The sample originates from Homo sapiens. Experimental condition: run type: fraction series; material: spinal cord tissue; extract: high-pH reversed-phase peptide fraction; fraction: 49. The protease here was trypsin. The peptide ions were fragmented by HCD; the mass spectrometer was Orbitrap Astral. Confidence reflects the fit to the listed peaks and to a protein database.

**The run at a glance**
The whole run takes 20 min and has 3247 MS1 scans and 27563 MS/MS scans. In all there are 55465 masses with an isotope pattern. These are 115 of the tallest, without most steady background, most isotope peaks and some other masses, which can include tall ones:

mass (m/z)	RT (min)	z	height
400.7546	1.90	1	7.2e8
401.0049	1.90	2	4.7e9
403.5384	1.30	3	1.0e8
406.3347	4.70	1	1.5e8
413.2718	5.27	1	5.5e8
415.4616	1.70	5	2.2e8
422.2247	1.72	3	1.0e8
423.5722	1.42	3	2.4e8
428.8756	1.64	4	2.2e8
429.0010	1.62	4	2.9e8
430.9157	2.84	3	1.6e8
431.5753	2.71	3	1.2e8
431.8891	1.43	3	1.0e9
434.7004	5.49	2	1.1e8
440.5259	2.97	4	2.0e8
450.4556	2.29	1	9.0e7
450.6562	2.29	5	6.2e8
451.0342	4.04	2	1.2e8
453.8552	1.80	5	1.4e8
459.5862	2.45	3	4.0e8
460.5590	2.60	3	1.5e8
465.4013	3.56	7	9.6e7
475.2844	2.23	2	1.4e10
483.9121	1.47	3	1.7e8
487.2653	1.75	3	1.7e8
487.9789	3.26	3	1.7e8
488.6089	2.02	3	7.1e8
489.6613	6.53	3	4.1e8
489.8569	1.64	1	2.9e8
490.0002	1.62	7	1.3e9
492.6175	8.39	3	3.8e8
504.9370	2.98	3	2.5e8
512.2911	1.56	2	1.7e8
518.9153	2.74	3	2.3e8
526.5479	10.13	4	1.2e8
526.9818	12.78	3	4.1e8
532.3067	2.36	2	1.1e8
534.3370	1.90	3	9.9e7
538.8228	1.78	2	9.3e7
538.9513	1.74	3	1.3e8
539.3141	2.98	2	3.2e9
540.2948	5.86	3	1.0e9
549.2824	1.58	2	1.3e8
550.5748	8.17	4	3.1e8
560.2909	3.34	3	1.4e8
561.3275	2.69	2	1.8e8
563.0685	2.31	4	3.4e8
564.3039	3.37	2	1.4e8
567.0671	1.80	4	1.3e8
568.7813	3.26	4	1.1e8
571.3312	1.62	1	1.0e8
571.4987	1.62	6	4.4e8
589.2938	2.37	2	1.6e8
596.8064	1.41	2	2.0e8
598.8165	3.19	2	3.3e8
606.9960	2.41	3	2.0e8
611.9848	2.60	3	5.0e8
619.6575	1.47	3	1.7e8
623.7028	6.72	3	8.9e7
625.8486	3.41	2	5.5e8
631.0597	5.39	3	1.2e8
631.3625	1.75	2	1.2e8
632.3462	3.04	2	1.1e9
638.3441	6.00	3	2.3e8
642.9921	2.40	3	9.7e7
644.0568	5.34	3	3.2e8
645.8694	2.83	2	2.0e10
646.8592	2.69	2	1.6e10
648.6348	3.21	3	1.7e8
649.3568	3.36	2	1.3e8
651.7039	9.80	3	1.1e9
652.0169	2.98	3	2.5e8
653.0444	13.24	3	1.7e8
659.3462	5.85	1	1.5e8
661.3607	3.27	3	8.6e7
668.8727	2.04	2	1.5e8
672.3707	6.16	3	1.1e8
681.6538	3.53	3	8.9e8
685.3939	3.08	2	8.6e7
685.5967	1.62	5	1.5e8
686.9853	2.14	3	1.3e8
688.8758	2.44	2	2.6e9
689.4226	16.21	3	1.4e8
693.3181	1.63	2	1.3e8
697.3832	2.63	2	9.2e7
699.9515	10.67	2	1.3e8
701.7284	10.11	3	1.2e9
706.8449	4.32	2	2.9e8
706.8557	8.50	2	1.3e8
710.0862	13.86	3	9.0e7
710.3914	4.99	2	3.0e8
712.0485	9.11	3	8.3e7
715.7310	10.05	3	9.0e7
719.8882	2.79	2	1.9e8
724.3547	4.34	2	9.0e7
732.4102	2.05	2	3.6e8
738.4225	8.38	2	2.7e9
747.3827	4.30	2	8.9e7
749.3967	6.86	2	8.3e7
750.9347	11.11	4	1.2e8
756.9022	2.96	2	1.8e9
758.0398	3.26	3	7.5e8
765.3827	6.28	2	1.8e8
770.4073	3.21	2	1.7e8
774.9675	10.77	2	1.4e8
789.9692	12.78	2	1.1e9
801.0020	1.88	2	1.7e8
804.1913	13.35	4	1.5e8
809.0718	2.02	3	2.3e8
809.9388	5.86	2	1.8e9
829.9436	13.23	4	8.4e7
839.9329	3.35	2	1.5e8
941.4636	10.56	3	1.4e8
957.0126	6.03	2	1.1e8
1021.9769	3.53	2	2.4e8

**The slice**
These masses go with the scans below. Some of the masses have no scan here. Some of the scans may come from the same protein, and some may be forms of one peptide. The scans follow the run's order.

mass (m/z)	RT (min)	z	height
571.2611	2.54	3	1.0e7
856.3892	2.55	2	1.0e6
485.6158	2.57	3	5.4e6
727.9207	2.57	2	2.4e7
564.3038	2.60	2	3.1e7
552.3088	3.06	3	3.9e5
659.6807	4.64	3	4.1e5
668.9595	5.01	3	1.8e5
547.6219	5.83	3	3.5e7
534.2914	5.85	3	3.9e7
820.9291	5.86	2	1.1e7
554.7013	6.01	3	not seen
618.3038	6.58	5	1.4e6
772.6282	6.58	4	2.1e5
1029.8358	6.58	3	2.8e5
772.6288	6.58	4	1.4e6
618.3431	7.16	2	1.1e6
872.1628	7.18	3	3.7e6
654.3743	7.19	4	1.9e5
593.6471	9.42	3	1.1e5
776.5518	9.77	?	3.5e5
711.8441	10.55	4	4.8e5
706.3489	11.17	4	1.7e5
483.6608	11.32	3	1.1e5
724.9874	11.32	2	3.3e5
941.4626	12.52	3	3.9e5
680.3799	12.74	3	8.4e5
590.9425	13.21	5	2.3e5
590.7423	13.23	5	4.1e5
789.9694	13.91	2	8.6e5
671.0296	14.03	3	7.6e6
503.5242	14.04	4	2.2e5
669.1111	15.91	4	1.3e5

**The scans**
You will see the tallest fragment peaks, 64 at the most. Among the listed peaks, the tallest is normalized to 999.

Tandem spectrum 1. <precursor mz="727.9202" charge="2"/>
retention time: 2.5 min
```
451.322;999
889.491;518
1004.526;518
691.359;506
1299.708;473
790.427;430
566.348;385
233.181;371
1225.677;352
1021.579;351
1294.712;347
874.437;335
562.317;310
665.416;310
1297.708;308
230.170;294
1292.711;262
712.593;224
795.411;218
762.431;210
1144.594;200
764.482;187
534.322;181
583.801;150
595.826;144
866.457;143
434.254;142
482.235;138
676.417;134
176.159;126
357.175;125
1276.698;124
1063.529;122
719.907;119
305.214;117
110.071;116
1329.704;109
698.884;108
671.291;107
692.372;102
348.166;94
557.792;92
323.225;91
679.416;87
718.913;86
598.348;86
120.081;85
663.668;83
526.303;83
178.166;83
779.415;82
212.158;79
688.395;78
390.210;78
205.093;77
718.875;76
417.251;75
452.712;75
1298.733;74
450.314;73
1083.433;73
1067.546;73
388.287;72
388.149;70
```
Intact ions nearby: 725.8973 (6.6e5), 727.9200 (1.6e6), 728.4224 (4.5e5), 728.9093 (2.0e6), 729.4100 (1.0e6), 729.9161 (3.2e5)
Fragment annotation: 451.32 (y1+ +K(tmtpro)) | 566.35 (y2+ +D) | 665.42 (y3+ +V) | 764.48 (y4+ +V) | 1021.58 (y6+ +QE) | 434.25 (b1+ +(tmtpro)-E) | 562.32 (b2+ +Q) | 691.36 (b3+ +E) | 790.43 (b4+ +V) | 889.49 (b5+ +V) | 1004.53 (b6+ +D) | 534.32 (a2+) | 762.43 (a4+) | 718.91 (parent-H2O++) | 357.18 (int QEV) | 305.21 (intact tag)
Likeliest peptide: (tmtpro)-EQEVVDK(tmtpro), probability 0.99

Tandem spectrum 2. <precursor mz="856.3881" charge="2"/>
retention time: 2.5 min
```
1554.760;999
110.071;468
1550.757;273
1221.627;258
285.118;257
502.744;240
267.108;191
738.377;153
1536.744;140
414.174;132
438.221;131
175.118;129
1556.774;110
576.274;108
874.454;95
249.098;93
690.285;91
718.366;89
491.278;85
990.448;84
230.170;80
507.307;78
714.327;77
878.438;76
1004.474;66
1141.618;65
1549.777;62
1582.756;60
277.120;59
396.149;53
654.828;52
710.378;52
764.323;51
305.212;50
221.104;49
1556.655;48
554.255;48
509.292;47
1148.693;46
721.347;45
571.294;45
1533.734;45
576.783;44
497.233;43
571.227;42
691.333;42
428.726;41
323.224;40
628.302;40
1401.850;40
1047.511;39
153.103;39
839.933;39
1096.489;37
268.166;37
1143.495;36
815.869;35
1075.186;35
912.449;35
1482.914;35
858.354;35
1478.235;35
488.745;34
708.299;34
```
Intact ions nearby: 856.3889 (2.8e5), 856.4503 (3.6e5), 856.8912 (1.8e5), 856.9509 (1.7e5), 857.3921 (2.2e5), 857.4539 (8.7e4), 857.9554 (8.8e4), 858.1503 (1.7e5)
Fragment annotation: 285.12 (y2+ +HE) | 708.30 (y5+ +FFE) | 507.31 (b2+ +(tmtpro)-TT) | 738.38 (b4+ +AC(cam)) | 438.22 (b5++ +H) | 1004.47 (b6+ +E) | 502.74 (b6++) | 576.27 (b7++ +F) | 714.33 (b9++ +FE) | 267.11 (y2-H2O+) | 396.15 (y3-H2O+) | 690.29 (y5-H2O+) | 710.38 (a4+) | 414.17 (int HEF) | 110.07 (immonium H) | 305.21 (intact tag)
Likeliest peptide: (tmtpro)-TTAC(cam)HEFFEHE, probability 0.99

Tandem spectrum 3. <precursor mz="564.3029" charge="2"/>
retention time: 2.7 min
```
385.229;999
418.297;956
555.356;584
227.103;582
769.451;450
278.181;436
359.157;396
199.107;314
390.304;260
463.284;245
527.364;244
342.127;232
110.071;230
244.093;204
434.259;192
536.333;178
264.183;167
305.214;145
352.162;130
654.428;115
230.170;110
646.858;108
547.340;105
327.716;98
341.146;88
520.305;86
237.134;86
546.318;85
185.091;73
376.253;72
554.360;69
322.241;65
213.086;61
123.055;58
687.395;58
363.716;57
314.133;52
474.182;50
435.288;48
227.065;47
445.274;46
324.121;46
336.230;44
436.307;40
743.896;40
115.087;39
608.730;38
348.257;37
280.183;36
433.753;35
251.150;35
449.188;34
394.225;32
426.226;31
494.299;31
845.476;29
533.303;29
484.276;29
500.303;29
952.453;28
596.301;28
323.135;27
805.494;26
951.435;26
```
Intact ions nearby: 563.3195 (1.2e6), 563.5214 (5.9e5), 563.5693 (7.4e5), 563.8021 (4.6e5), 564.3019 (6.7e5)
Fragment annotation: 359.16 (y3+ +PEN) | 474.18 (y4+ +D) | 418.30 (b1+ +(tmtpro)-L) | 555.36 (b2+ +H) | 654.43 (b3+ +V) | 769.45 (b4+ +D) | 385.23 (b4++) | 433.75 (b5++ +P) | 244.09 (y2-H2O+) | 341.15 (y3-H2O+) | 342.13 (y3-NH3+) | 390.30 (a1+) | 527.36 (a2+) | 185.09 (int DP-CO) | 199.11 (int PE-CO) | 213.09 (int DP) | 227.10 (int PE) | 237.13 (int HV) | 352.16 (int HVD) | 110.07 (immonium H) | 305.21 (intact tag)
Likeliest peptide: (tmtpro)-LHVDPEN, probability 0.95

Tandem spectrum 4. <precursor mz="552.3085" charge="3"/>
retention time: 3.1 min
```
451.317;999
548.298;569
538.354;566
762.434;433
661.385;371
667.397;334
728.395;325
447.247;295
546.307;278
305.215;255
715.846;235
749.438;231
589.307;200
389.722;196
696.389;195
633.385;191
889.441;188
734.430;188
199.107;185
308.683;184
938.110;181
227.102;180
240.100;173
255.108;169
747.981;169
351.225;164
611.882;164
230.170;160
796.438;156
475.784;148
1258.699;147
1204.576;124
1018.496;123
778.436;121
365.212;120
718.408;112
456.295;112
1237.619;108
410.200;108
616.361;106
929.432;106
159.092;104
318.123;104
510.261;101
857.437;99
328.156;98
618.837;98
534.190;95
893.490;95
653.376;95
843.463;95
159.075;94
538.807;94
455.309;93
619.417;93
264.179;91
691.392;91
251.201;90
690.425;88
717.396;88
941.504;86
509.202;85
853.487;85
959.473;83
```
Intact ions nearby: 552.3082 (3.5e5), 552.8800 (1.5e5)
Fragment annotation: 451.32 (y1+ +K(tmtpro)) | 538.35 (y2+ +S) | 667.40 (y3+ +E) | 796.44 (y4+ +E) | 893.49 (y5+ +P) | 447.25 (y5++) | 548.30 (b2+ +(tmtpro)-DQ) | 661.39 (b3+ +L) | 762.43 (b4+ +T) | 778.44 (y4-H2O+) | 389.72 (y4-H2O++) | 633.39 (a3+) | 546.31 (parent-H2O+++) | 305.22 (intact tag)
Likeliest peptide: (tmtpro)-DQLTPEESK(tmtpro), probability 0.99

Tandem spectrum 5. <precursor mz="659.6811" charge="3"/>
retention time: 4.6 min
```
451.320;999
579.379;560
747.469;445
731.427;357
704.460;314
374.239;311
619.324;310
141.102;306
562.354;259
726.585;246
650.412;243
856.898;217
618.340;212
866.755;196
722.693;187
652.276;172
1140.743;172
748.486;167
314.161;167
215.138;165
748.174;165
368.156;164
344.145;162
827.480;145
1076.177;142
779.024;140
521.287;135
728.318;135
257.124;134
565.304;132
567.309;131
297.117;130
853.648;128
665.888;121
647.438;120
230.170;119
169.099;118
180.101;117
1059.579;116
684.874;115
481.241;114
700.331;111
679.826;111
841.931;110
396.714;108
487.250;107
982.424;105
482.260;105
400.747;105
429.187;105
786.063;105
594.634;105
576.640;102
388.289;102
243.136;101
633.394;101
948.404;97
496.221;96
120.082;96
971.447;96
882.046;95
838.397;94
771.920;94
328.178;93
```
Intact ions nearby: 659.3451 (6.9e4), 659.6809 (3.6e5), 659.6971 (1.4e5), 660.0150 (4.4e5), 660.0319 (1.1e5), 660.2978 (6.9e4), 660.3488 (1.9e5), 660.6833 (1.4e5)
Fragment annotation: 451.32 (y1+ +K(tmtpro)) | 579.38 (y2+ +Q) | 650.41 (y3+ +A) | 747.47 (y4+ +P) | 374.24 (y4++) | 619.32 (y8++) | 243.14 (b2+ +LE) | 562.35 (y2-NH3+) | 633.39 (y3-NH3+) | 838.40 (b8-NH3+) | 215.14 (a2+) | 257.12 (int GQA) | 344.15 (int IDD)
Likeliest peptide: LEQGQAIDDLM(ox)PAQK(tmtpro), probability 0.85; alternatively anything else, probability 0.15

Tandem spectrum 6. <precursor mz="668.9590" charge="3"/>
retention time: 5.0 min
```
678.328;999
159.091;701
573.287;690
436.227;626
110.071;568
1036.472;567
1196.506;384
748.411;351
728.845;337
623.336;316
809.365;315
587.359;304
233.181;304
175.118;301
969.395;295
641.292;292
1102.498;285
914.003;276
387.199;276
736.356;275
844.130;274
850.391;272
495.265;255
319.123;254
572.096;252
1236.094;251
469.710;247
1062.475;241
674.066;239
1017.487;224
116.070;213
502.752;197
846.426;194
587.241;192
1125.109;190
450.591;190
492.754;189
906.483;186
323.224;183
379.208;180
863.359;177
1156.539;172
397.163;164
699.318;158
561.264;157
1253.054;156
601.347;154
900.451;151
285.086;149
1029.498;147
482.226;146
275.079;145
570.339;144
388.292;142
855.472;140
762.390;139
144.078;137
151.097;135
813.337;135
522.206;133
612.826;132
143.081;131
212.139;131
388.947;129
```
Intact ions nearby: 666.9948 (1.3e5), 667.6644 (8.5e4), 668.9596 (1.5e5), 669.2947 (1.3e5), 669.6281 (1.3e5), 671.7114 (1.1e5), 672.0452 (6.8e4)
Fragment annotation: 175.12 (y1+ +R) | 379.21 (y3+ +GF) | 436.23 (y4+ +G) | 573.29 (y5+ +H) | 736.36 (y6+ +Y) | 850.39 (y7+ +N) | 1036.47 (y8+ +W) | 1196.51 (y9+ +C(cam)) | 678.33 (b3+ +(tmtpro)-EDE) | 809.37 (b4+ +M) | 969.40 (b5+ +C(cam)) | 110.07 (immonium H) | 159.09 (immonium W)
Likeliest peptide: (tmtpro)-EDEMC(cam)WNYHGGFR, probability 0.99

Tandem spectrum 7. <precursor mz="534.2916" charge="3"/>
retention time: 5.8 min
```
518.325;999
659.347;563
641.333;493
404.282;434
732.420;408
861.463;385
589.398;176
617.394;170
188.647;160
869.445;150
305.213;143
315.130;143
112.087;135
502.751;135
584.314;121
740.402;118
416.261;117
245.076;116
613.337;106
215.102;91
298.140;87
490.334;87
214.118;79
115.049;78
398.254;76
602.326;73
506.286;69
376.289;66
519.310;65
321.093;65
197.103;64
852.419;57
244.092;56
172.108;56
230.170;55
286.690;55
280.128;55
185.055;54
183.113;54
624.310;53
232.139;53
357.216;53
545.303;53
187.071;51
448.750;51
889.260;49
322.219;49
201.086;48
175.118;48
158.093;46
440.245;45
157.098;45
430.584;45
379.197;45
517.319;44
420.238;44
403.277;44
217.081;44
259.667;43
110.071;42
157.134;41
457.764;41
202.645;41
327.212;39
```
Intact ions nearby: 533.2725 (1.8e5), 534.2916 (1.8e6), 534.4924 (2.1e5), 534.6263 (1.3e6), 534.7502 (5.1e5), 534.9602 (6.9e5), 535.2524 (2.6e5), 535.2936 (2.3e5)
Fragment annotation: no assignments
Likeliest peptide: not identified

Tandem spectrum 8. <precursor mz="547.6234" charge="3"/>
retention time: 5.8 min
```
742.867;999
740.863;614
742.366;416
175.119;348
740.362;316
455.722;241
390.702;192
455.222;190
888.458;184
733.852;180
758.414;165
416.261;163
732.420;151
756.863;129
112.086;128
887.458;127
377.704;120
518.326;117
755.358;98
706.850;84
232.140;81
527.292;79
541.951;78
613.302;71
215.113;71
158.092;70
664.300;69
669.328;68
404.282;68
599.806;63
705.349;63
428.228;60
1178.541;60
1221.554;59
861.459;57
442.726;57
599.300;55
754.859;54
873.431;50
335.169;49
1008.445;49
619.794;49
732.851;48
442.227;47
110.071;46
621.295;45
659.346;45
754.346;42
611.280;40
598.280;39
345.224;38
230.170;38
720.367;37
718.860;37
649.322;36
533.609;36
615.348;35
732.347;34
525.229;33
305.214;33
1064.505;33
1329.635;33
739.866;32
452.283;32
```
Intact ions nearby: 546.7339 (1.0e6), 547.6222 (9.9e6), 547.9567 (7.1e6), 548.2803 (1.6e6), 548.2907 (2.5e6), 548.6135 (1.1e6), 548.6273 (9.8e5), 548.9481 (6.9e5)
Fragment annotation: 175.12 (y1+ +R) | 232.14 (y2+ +G) | 345.22 (y3+ +L) | 416.26 (y4+ +A) | 390.70 (y8++) | 455.22 (y9++ +E) | 404.28 (b1+ +(tmtpro)-V) | 518.33 (b2+ +N) | 732.42 (b4+ +VD) | 861.46 (b5+ +E) | 158.09 (y1-NH3+) | 215.11 (y2-NH3+) | 664.30 (y7-NH3+) | 541.95 (parent-NH3+++) | 112.09 (immonium R-NH3) | 305.21 (intact tag)
Likeliest peptide: (tmtpro)-VNVDEVGGEALGR plus a sodium ion in place of a proton (+21.982 Da), site not determined, probability 0.90

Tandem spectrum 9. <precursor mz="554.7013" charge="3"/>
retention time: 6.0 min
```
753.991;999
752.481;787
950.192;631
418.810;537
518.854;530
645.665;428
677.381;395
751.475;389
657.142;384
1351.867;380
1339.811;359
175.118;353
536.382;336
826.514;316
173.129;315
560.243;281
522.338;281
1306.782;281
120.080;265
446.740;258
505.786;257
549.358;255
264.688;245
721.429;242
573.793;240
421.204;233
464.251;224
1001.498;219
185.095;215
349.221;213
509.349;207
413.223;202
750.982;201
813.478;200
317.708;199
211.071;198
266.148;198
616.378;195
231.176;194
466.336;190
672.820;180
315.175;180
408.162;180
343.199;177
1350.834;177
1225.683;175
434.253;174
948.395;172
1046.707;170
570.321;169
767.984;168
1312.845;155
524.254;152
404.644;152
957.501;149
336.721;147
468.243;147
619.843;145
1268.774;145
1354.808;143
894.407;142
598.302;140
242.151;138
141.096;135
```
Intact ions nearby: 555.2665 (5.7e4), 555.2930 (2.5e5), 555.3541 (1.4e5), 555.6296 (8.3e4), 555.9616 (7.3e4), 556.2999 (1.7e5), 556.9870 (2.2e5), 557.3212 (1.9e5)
Fragment annotation: 175.12 (y1+ +R) | 616.38 (y5+) | 826.51 (y7+ +PL) | 1046.71 (b4+)
Likeliest peptide: (tmtpro)-VK(tmtpro)PLLQVTR, probability 0.90

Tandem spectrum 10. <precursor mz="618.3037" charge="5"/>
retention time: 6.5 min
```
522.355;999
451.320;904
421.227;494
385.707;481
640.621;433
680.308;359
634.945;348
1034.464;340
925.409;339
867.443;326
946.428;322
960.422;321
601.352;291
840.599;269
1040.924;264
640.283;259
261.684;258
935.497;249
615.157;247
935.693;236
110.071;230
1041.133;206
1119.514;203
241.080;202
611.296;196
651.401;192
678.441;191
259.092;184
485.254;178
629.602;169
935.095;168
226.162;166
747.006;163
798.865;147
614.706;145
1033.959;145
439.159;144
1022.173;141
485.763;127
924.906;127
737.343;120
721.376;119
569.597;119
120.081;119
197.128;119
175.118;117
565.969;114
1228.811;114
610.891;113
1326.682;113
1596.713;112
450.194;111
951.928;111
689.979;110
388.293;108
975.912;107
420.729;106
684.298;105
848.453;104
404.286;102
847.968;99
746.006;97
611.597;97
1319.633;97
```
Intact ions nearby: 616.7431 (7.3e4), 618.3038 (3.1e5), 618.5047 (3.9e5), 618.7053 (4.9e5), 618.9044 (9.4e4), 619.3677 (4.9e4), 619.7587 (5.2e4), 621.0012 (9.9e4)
Fragment annotation: 451.32 (y1+ +K(tmtpro)) | 226.16 (y1++) | 522.36 (y2+ +A) | 261.68 (y2++) | 651.40 (y3+ +E) | 404.29 (b1+ +(tmtpro)-V) | 385.71 (b4++ +HND) | 421.23 (b5++ +A) | 485.25 (b6++ +Q) | 1596.71 (b11+) | 798.87 (b11++) | 924.91 (b13++ +HD) | 960.42 (b14++ +A) | 640.62 (b14+++) | 1033.96 (b15++ +F) | 614.71 (parent-H2O^5) | 241.08 (int EE-H2O) | 259.09 (int EE) | 439.16 (int DHDA) | 110.07 (immonium H) | 120.08 (immonium F) | 1034.46 (b15++ iso1)
Likeliest peptide: (tmtpro)-VHNDAQSFDYDHDAFLGAEEAK(tmtpro), probability 0.99

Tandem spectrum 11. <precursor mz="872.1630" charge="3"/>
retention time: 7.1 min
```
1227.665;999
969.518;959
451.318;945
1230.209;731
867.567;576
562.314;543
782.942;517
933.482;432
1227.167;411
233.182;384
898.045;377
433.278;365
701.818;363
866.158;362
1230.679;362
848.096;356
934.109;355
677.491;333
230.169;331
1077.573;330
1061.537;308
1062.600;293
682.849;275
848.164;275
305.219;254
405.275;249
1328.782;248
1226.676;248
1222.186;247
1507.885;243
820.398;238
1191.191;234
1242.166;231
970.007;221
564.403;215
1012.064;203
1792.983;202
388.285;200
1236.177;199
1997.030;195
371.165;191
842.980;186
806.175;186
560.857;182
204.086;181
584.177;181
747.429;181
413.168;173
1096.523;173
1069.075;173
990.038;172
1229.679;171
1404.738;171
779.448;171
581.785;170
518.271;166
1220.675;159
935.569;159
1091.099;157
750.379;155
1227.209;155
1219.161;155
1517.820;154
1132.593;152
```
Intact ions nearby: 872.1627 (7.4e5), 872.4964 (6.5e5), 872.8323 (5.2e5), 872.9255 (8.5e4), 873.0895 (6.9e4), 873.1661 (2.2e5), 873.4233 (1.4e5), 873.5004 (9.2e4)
Fragment annotation: 451.32 (y1+ +K(tmtpro)) | 564.40 (y2+ +L) | 677.49 (y3+ +L) | 935.57 (y5+ +EE) | 898.05 (y10++) | 433.28 (b1+ +(tmtpro)-Q) | 562.31 (b2+ +E) | 820.40 (b4+ +EE) | 933.48 (b5+ +L) | 1061.54 (b6+ +Q) | 782.94 (b8++ +AK(tmtpro)) | 405.28 (a1+) | 866.16 (parent-H2O+++) | 747.43 (int QAK(tmtpro)D)
Likeliest peptide: (tmtpro)-QEEELQAK(tmtpro)DEELLK(tmtpro), probability 0.99

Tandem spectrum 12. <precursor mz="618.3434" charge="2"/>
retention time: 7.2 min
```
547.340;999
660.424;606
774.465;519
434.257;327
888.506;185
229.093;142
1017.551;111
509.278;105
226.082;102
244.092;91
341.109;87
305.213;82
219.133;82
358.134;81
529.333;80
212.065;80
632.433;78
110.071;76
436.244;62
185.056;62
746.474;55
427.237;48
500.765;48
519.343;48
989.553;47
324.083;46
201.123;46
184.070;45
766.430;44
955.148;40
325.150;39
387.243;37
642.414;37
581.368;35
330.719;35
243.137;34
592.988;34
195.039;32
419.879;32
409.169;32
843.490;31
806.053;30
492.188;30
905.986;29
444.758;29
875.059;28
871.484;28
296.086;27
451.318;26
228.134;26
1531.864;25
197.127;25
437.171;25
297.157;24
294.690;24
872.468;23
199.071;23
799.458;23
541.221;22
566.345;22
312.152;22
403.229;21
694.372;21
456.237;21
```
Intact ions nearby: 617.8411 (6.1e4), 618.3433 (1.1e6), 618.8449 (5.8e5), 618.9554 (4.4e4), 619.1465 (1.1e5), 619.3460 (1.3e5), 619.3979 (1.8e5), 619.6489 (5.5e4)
Fragment annotation: 219.13 (y2+ +LS) | 434.26 (b1+ +(tmtpro)-E) | 547.34 (b2+ +L) | 660.42 (b3+ +I) | 774.47 (b4+ +N) | 888.51 (b5+ +N) | 1017.55 (b6+ +E) | 201.12 (y2-H2O+) | 529.33 (b2-H2O+) | 642.41 (b3-H2O+) | 871.48 (b5-NH3+) | 519.34 (a2+) | 632.43 (a3+) | 746.47 (a4+) | 989.55 (a6+) | 226.08 (int NE-H2O) | 228.13 (int IN) | 229.09 (int NN) | 244.09 (int NE) | 358.13 (int NNE) | 305.21 (intact tag)
Likeliest peptide: (tmtpro)-ELINNELS, probability 0.99

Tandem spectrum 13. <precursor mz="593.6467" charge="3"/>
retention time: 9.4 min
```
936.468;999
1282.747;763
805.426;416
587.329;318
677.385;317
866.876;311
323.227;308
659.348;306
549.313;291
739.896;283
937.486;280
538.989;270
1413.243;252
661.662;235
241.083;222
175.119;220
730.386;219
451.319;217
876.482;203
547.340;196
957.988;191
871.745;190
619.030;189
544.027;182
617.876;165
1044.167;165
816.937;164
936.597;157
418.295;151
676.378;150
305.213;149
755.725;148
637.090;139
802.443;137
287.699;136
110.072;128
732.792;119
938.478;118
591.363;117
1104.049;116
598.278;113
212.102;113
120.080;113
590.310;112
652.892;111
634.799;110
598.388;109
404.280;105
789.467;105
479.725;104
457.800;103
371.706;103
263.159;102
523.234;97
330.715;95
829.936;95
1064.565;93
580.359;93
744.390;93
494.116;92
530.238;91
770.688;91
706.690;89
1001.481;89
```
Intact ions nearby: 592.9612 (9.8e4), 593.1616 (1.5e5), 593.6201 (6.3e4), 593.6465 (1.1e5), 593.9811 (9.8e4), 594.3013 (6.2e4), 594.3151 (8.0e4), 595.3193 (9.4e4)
Fragment annotation: 175.12 (y1+ +R) | 659.35 (y5+) | 730.39 (y6+ +A) | 418.30 (b1+ +(tmtpro)-I) | 547.34 (b2+ +E) | 676.38 (b3+ +E) | 805.43 (b4+ +E) | 936.47 (b5+ +M) | 305.21 (intact tag)
Likeliest peptide: (tmtpro)-IEEEMLALQNER, probability 0.99

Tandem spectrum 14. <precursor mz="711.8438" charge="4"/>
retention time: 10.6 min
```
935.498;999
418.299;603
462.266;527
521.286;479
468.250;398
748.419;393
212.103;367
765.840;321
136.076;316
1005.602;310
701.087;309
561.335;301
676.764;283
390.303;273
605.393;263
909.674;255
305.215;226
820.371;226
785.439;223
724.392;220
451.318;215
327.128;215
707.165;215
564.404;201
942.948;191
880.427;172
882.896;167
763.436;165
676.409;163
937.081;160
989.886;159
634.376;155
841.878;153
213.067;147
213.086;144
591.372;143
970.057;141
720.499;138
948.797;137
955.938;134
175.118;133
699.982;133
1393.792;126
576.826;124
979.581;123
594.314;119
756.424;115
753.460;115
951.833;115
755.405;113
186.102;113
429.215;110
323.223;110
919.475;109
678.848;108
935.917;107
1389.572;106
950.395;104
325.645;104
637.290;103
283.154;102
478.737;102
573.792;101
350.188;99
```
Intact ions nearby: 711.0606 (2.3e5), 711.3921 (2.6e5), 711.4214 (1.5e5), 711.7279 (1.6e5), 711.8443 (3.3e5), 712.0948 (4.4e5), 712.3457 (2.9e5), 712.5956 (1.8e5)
Fragment annotation: 175.12 (y1+ +R) | 462.27 (y4+ +LSS) | 561.34 (y5+ +V) | 724.39 (y6+ +Y) | 935.50 (y8+ +PN) | 468.25 (y8++) | 942.95 (y17++) | 521.29 (b2+ +(tmtpro)-TD) | 634.38 (b3+ +L) | 748.42 (b4+ +N) | 573.79 (y10-NH3++) | 820.37 (y15-H2O++) | 327.13 (int NPD) | 136.08 (immonium Y) | 305.22 (intact tag)
Likeliest peptide: (tmtpro)-TDLNPDNLQGGDDLDPNYVLSSR and a sodium ion in place of a proton (+21.982 Da), position not fixed by the fragments, probability 0.40; alternatively anything else, probability 0.60

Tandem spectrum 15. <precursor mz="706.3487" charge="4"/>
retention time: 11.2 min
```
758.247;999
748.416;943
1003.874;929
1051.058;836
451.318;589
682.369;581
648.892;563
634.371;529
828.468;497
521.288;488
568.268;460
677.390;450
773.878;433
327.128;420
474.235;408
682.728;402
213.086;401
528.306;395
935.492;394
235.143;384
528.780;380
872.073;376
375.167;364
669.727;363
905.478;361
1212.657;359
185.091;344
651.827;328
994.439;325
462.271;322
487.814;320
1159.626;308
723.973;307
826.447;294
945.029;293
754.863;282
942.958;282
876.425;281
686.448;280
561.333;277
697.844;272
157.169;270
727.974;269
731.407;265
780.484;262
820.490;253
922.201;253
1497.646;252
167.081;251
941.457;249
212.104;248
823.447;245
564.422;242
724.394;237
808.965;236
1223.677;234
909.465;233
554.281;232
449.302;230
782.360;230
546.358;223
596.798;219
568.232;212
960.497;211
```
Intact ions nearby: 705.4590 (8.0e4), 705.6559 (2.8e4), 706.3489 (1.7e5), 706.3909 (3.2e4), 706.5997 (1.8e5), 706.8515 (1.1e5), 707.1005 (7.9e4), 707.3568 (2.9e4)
Fragment annotation: 462.27 (y4+) | 561.33 (y5+ +V) | 724.39 (y6+ +Y) | 935.49 (y8+ +PN) | 521.29 (b2+ +(tmtpro)-TD) | 634.37 (b3+ +L) | 748.42 (b4+ +N) | 960.50 (b6+ +PD) | 941.46 (parent+++)
Likeliest peptide: (tmtpro)-TDLNPDNLQGGDDLDPNYVLSSR, probability 0.90

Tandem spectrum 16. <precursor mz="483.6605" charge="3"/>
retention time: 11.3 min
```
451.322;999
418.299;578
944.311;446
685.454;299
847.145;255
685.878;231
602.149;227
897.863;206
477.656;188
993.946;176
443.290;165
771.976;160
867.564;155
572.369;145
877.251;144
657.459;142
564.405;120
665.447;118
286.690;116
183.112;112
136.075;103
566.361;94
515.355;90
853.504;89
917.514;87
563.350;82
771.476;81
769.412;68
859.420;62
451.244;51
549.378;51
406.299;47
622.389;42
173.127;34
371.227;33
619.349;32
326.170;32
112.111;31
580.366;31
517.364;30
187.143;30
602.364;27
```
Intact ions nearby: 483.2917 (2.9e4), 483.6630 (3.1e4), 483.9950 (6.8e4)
Fragment annotation: 451.32 (y1+ +K(tmtpro)) | 564.41 (y2+ +L) | 665.45 (y3+ +T) | 418.30 (b1+ +(tmtpro)-I) | 515.36 (b2+ +P) | 572.37 (b3+ +G) | 685.45 (b4+ +L) | 867.56 (b6-H2O+) | 657.46 (a4+) | 477.66 (parent-H2O+++) | 371.23 (int GLVT)
Likeliest peptide: (tmtpro)-IPGLVTLK(tmtpro), probability 0.98

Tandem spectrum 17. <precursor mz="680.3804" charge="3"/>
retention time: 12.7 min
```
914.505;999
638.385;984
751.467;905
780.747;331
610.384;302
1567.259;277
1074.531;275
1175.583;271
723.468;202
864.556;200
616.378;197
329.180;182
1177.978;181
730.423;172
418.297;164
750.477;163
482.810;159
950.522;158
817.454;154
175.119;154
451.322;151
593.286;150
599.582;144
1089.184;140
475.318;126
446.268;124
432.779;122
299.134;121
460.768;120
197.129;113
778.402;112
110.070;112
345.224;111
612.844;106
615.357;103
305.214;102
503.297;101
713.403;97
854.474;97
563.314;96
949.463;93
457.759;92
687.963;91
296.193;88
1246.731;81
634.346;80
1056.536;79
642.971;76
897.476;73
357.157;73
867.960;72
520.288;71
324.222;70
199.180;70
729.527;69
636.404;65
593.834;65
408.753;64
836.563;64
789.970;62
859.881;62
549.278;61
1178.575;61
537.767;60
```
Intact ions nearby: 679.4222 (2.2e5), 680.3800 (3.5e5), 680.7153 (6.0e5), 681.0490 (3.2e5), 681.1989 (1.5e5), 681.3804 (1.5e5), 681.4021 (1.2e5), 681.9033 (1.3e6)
Fragment annotation: 175.12 (y1+ +R) | 345.22 (y3+ +GL) | 446.27 (y4+ +T) | 503.30 (y5+ +G) | 616.38 (y6+ +L) | 730.42 (y7+ +N) | 817.45 (y8+ +S) | 914.51 (y9+ +P) | 457.76 (y9++) | 1074.53 (y10+ +C(cam)) | 537.77 (y10++) | 1175.58 (y11+ +T) | 418.30 (b1+ +(tmtpro)-L) | 475.32 (b2+ +G) | 638.39 (b3+ +Y) | 751.47 (b4+ +I) | 864.56 (b5+ +L) | 713.40 (y7-NH3+) | 897.48 (y9-NH3+) | 1056.54 (y10-H2O+) | 610.38 (a3+) | 723.47 (a4+) | 299.13 (int PSN) | 329.18 (int LGTG) | 305.21 (intact tag)
Likeliest peptide: (tmtpro)-LGYILTC(cam)PSNLGTGLR, probability 0.99

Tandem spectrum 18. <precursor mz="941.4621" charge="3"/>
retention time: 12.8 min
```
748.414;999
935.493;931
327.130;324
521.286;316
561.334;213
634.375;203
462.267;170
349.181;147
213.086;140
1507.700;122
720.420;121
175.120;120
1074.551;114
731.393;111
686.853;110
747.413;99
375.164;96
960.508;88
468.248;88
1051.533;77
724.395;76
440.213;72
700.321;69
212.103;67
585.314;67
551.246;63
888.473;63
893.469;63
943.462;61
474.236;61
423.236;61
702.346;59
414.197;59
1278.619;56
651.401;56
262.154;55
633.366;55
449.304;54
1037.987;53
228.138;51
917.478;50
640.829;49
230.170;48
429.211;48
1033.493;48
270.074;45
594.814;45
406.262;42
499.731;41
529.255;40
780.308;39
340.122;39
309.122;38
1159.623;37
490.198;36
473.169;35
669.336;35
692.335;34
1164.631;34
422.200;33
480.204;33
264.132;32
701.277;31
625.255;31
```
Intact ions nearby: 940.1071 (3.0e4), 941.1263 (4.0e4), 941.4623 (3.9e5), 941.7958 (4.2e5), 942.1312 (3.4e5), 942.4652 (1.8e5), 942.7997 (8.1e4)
Same neutral mass as scan 15, at another charge, but 2 min later. Shared peaks include scan 15's b2+, b3+, b4+, b6+, y4+, y5+, y6+ and y8+.
Fragment annotation: 175.12 (y1+ +R) | 262.15 (y2+ +S) | 349.18 (y3+ +S) | 462.27 (y4+ +L) | 561.33 (y5+ +V) | 724.40 (y6+ +Y) | 935.49 (y8+ +PN) | 468.25 (y8++) | 1278.62 (y11+ +DLD) | 1507.70 (y14+ +GGD) | 1037.99 (y19++) | 406.26 (b1+ +(tmtpro)-T) | 521.29 (b2+ +D) | 634.38 (b3+ +L) | 748.41 (b4+ +N) | 960.51 (b6+ +PD) | 1074.55 (b7+ +N) | 917.48 (y8-H2O+) | 1033.49 (y9-NH3+) | 731.39 (b4-NH3+) | 943.46 (b6-NH3+) | 720.42 (a4+) | 212.10 (int NP) | 213.09 (int PD) | 327.13 (int NPD) | 375.16 (int PNY) | 440.21 (int DLNP) | 474.24 (int PNYV)
Likeliest peptide: (tmtpro)-TDLNPDNLQGGDDLDPNYVLSSR, probability 0.99

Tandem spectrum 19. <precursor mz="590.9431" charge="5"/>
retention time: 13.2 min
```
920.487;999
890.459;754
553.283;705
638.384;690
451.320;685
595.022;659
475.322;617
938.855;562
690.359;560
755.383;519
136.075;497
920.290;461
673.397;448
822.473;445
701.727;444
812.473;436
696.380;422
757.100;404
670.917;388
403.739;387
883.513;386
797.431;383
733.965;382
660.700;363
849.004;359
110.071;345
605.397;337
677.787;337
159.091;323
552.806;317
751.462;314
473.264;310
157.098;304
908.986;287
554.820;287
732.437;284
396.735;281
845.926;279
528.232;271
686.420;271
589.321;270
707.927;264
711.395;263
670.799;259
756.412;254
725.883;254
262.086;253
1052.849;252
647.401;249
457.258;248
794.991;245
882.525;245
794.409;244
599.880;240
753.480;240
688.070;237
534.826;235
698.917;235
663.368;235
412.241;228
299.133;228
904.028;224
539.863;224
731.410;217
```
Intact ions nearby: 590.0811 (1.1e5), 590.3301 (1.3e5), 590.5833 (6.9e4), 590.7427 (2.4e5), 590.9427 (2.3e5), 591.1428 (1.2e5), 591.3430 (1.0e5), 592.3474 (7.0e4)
Fragment annotation: 451.32 (y1+ +K(tmtpro)) | 475.32 (b2+ +(tmtpro)-LG) | 638.38 (b3+ +Y) | 751.46 (b4+ +I) | 812.47 (y13-NH3++) | 904.03 (y15-H2O++) | 110.07 (immonium H) | 136.08 (immonium Y)
Likeliest peptide: (tmtpro)-LGYILTC(cam)PSN(deam)LGTGLRAGVHIK(tmtpro) isolated at M+1, probability 0.25; alternatively anything else, probability 0.75

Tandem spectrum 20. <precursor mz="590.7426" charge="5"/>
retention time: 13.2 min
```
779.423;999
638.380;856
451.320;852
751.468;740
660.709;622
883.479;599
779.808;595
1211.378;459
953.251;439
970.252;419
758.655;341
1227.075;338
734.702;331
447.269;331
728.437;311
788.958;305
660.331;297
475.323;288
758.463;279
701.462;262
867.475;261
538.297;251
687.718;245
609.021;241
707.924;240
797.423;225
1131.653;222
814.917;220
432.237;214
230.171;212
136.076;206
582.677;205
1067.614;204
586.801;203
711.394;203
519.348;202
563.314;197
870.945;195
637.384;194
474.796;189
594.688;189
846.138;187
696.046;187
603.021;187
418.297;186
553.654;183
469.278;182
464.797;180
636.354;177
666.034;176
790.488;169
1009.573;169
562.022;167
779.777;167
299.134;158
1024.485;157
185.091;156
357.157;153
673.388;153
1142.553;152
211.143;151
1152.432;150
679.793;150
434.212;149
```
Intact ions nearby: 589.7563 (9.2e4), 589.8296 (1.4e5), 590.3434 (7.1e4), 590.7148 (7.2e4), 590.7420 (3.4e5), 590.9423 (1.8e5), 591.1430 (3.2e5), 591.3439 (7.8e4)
Fragment annotation: 451.32 (y1+ +K(tmtpro)) | 701.46 (y3+ +HI) | 464.80 (y6++ +AGV) | 609.02 (y15+++) | 696.05 (y17+++ +TC(cam)) | 418.30 (b1+ +(tmtpro)-L) | 475.32 (b2+ +G) | 638.38 (b3+ +Y) | 751.47 (b4+ +I) | 136.08 (immonium Y)
Likeliest peptide: (tmtpro)-LGYILTC(cam)PSN(deam)LGTGLRAGVHIK(tmtpro), probability 0.25; alternatively (tmtpro)-LGYILTC(cam)PSNLGTGLR(cit)AGVHIK(tmtpro), probability 0.05; alternatively anything else, probability 0.70
Positional isomers that this scan does not fully resolve.

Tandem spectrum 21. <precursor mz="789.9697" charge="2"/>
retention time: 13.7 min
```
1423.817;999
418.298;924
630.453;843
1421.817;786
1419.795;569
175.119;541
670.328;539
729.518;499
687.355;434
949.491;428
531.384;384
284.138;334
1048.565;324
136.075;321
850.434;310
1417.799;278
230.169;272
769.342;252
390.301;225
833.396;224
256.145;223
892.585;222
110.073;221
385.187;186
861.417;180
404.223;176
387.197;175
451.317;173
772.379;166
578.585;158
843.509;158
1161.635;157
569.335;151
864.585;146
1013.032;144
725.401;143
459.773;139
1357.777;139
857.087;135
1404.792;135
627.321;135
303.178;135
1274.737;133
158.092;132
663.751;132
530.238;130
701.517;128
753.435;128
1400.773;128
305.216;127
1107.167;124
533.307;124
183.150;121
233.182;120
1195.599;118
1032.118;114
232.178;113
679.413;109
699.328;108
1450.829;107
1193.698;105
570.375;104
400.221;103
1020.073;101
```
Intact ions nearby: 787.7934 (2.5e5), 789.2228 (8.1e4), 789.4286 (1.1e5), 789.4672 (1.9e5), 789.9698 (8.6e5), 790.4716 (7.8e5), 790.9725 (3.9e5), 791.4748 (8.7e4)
Fragment annotation: 175.12 (y1+ +R) | 303.18 (y2+ +Q) | 404.22 (y3+ +T) | 687.36 (y5+ +PW) | 850.43 (y6+ +Y) | 949.49 (y7+ +V) | 1048.57 (y8+ +V) | 1161.64 (y9+ +L) | 418.30 (b1+ +(tmtpro)-L) | 531.38 (b2+ +L) | 630.45 (b3+ +V) | 729.52 (b4+ +V) | 892.59 (b5+ +Y) | 158.09 (y1-NH3+) | 387.20 (y3-NH3+) | 670.33 (y5-NH3+) | 833.40 (y6-NH3+) | 390.30 (a1+) | 864.59 (a5+) | 256.15 (int PW-CO) | 284.14 (int PW) | 385.19 (int PWT) | 136.08 (immonium Y) | 305.22 (intact tag)
Likeliest peptide: (tmtpro)-LLVVYPWTQR, probability 0.99

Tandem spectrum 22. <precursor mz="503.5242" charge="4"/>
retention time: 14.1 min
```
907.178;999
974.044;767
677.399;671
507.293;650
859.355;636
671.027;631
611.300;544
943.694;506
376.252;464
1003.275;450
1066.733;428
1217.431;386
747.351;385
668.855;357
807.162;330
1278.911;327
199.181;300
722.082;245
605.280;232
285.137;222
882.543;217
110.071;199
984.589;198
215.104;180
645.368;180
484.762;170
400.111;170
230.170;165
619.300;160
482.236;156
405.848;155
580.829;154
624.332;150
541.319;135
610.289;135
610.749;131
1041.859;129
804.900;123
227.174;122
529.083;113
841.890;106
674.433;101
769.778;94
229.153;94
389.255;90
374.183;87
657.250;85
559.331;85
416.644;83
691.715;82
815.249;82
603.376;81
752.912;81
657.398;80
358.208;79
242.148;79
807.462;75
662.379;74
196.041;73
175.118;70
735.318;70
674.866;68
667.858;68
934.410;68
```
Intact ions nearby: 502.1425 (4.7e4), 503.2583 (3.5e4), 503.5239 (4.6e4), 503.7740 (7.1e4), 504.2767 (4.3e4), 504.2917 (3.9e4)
Fragment annotation: 175.12 (y1+ +R) | 482.24 (y4+ +YSG) | 610.29 (y5+ +Q) | 747.35 (y6+ +H) | 374.18 (y6++) | 611.30 (y10++) | 667.86 (y11++ +L) | 752.91 (y13++ +VA) | 376.25 (b1+ +(tmtpro)-A) | 507.29 (b2+ +M) | 677.40 (b4+ +VA) | 671.03 (parent+++) | 110.07 (immonium H)
Likeliest peptide: (tmtpro)-AMVALIDVFHQYSGR, probability 0.99

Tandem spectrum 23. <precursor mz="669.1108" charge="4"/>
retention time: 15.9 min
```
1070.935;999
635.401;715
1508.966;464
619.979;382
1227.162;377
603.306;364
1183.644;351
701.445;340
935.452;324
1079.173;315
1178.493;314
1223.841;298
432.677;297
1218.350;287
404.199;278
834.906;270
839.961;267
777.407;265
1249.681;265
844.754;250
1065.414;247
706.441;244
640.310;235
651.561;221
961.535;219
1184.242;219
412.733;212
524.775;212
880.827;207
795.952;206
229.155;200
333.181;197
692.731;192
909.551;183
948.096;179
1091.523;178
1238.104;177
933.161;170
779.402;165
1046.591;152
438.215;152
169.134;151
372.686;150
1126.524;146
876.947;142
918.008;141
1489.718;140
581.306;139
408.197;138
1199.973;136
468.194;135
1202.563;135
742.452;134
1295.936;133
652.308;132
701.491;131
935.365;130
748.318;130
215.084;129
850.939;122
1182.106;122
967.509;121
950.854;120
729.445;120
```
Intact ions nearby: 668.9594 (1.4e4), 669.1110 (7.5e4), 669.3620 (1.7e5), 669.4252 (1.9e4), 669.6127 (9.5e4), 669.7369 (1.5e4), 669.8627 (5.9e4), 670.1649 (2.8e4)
Fragment annotation: 635.40 (y3+ +PSK(tmtpro)) | 706.44 (y4+ +A) | 935.45 (b6+)
Likeliest peptide: (tmtpro)-DSWNAGIMTVMSALSVAPSK(tmtpro), probability 0.60; alternatively anything else, probability 0.40

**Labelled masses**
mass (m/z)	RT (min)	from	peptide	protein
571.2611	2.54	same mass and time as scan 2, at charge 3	(tmtpro)-TTAC(cam)HEFFEHE	S100B
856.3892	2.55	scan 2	(tmtpro)-TTAC(cam)HEFFEHE	S100B
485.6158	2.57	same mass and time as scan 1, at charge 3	(tmtpro)-EQEVVDK(tmtpro)	S100B
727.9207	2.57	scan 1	(tmtpro)-EQEVVDK(tmtpro)	S100B
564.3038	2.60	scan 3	(tmtpro)-LHVDPEN	HBB (or a close relative)
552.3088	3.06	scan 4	(tmtpro)-DQLTPEESK(tmtpro)	CALU
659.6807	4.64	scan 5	LEQGQAIDDLM(ox)PAQK(tmtpro)	CKB
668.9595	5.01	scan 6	(tmtpro)-EDEMC(cam)WNYHGGFR	EFEMP1
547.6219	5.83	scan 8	(tmtpro)-VNVDEVGGEALGR with a sodium ion in place of a proton (+21.982 Da); the site is not settled	HBB (or a close relative)
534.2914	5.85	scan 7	no label	-
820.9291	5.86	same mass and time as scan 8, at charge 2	(tmtpro)-VNVDEVGGEALGR with a sodium ion in place of a proton (+21.982 Da); the site is not settled	HBB (or a close relative)
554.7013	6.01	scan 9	(tmtpro)-VK(tmtpro)PLLQVTR	MYH10 (or a close relative)
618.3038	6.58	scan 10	(tmtpro)-VHNDAQSFDYDHDAFLGAEEAK(tmtpro)	CALU
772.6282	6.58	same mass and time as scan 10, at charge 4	(tmtpro)-VHNDAQSFDYDHDAFLGAEEAK(tmtpro)	CALU
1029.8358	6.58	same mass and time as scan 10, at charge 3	(tmtpro)-VHNDAQSFDYDHDAFLGAEEAK(tmtpro)	CALU
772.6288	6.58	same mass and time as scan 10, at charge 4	(tmtpro)-VHNDAQSFDYDHDAFLGAEEAK(tmtpro)	CALU
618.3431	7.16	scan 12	(tmtpro)-ELINNELS	S100B
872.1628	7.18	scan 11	(tmtpro)-QEEELQAK(tmtpro)DEELLK(tmtpro)	MYH10
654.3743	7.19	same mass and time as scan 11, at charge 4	(tmtpro)-QEEELQAK(tmtpro)DEELLK(tmtpro)	MYH10
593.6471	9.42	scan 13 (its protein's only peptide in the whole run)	(tmtpro)-IEEEMLALQNER	TAOK1 (rests on one peptide)
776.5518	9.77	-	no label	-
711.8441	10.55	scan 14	(tmtpro)-TDLNPDNLQGGDDLDPNYVLSSR and a sodium ion in place of a proton (+21.982 Da), position not fixed by the fragments (only a guess)	CKB, if the peptide is right
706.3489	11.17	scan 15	(tmtpro)-TDLNPDNLQGGDDLDPNYVLSSR	CKB
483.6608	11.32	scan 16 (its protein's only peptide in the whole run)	(tmtpro)-IPGLVTLK(tmtpro)	TASOR (rests on one peptide)
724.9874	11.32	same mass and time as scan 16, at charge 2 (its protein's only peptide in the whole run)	(tmtpro)-IPGLVTLK(tmtpro)	TASOR (rests on one peptide)
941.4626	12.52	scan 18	(tmtpro)-TDLNPDNLQGGDDLDPNYVLSSR	CKB
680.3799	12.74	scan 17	(tmtpro)-LGYILTC(cam)PSNLGTGLR	CKB (or a close relative)
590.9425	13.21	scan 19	(tmtpro)-LGYILTC(cam)PSN(deam)LGTGLRAGVHIK(tmtpro) isolated at M+1 (only a guess)	CKB (or a close relative), if the peptide is right
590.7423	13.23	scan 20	(tmtpro)-LGYILTC(cam)PSN(deam)LGTGLRAGVHIK(tmtpro) (only a guess)	CKB (or a close relative), if the peptide is right
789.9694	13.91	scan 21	(tmtpro)-LLVVYPWTQR	HBB (or a close relative)
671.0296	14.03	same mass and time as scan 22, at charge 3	(tmtpro)-AMVALIDVFHQYSGR	S100B
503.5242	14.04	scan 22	(tmtpro)-AMVALIDVFHQYSGR	S100B
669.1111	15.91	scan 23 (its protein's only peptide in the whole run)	(tmtpro)-DSWNAGIMTVMSALSVAPSK(tmtpro) (uncertain)	MICOS13, if the peptide is right (rests on one peptide)

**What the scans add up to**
- Scans 1, 2, 12 and 22: 4 peptides of Protein S100-B (S100B, P04271). These scans cover residues 7-21, 35-42, 50-56 and 82-92 of its 92 residues.
- Scans 3, 8 and 21: 3 peptides of Hemoglobin subunit beta (HBB, P68871). These scans cover residues 19-41 and 97-103 of its 147 residues. 2 of the peptides could also come from a close relative.
- Scans 4 and 10: 2 peptides of Calumenin (CALU, O43852). These scans cover residues 38-59 and 62-70 of its 315 residues.
- Scans 5, 15, 17 and 18: 3 peptides of Creatine kinase B-type (CKB, P12277). These scans cover residues 108-130, 277-292 and 367-381 of its 381 residues. 1 of the peptides could also come from a close relative. Scans 14, 19 and 20 may belong here too.
- Scans 9 and 11: 2 peptides of Myosin-10 (MYH10, P35580). These scans cover residues 841-863 of its 1976 residues. 1 of the peptides could also come from a close relative.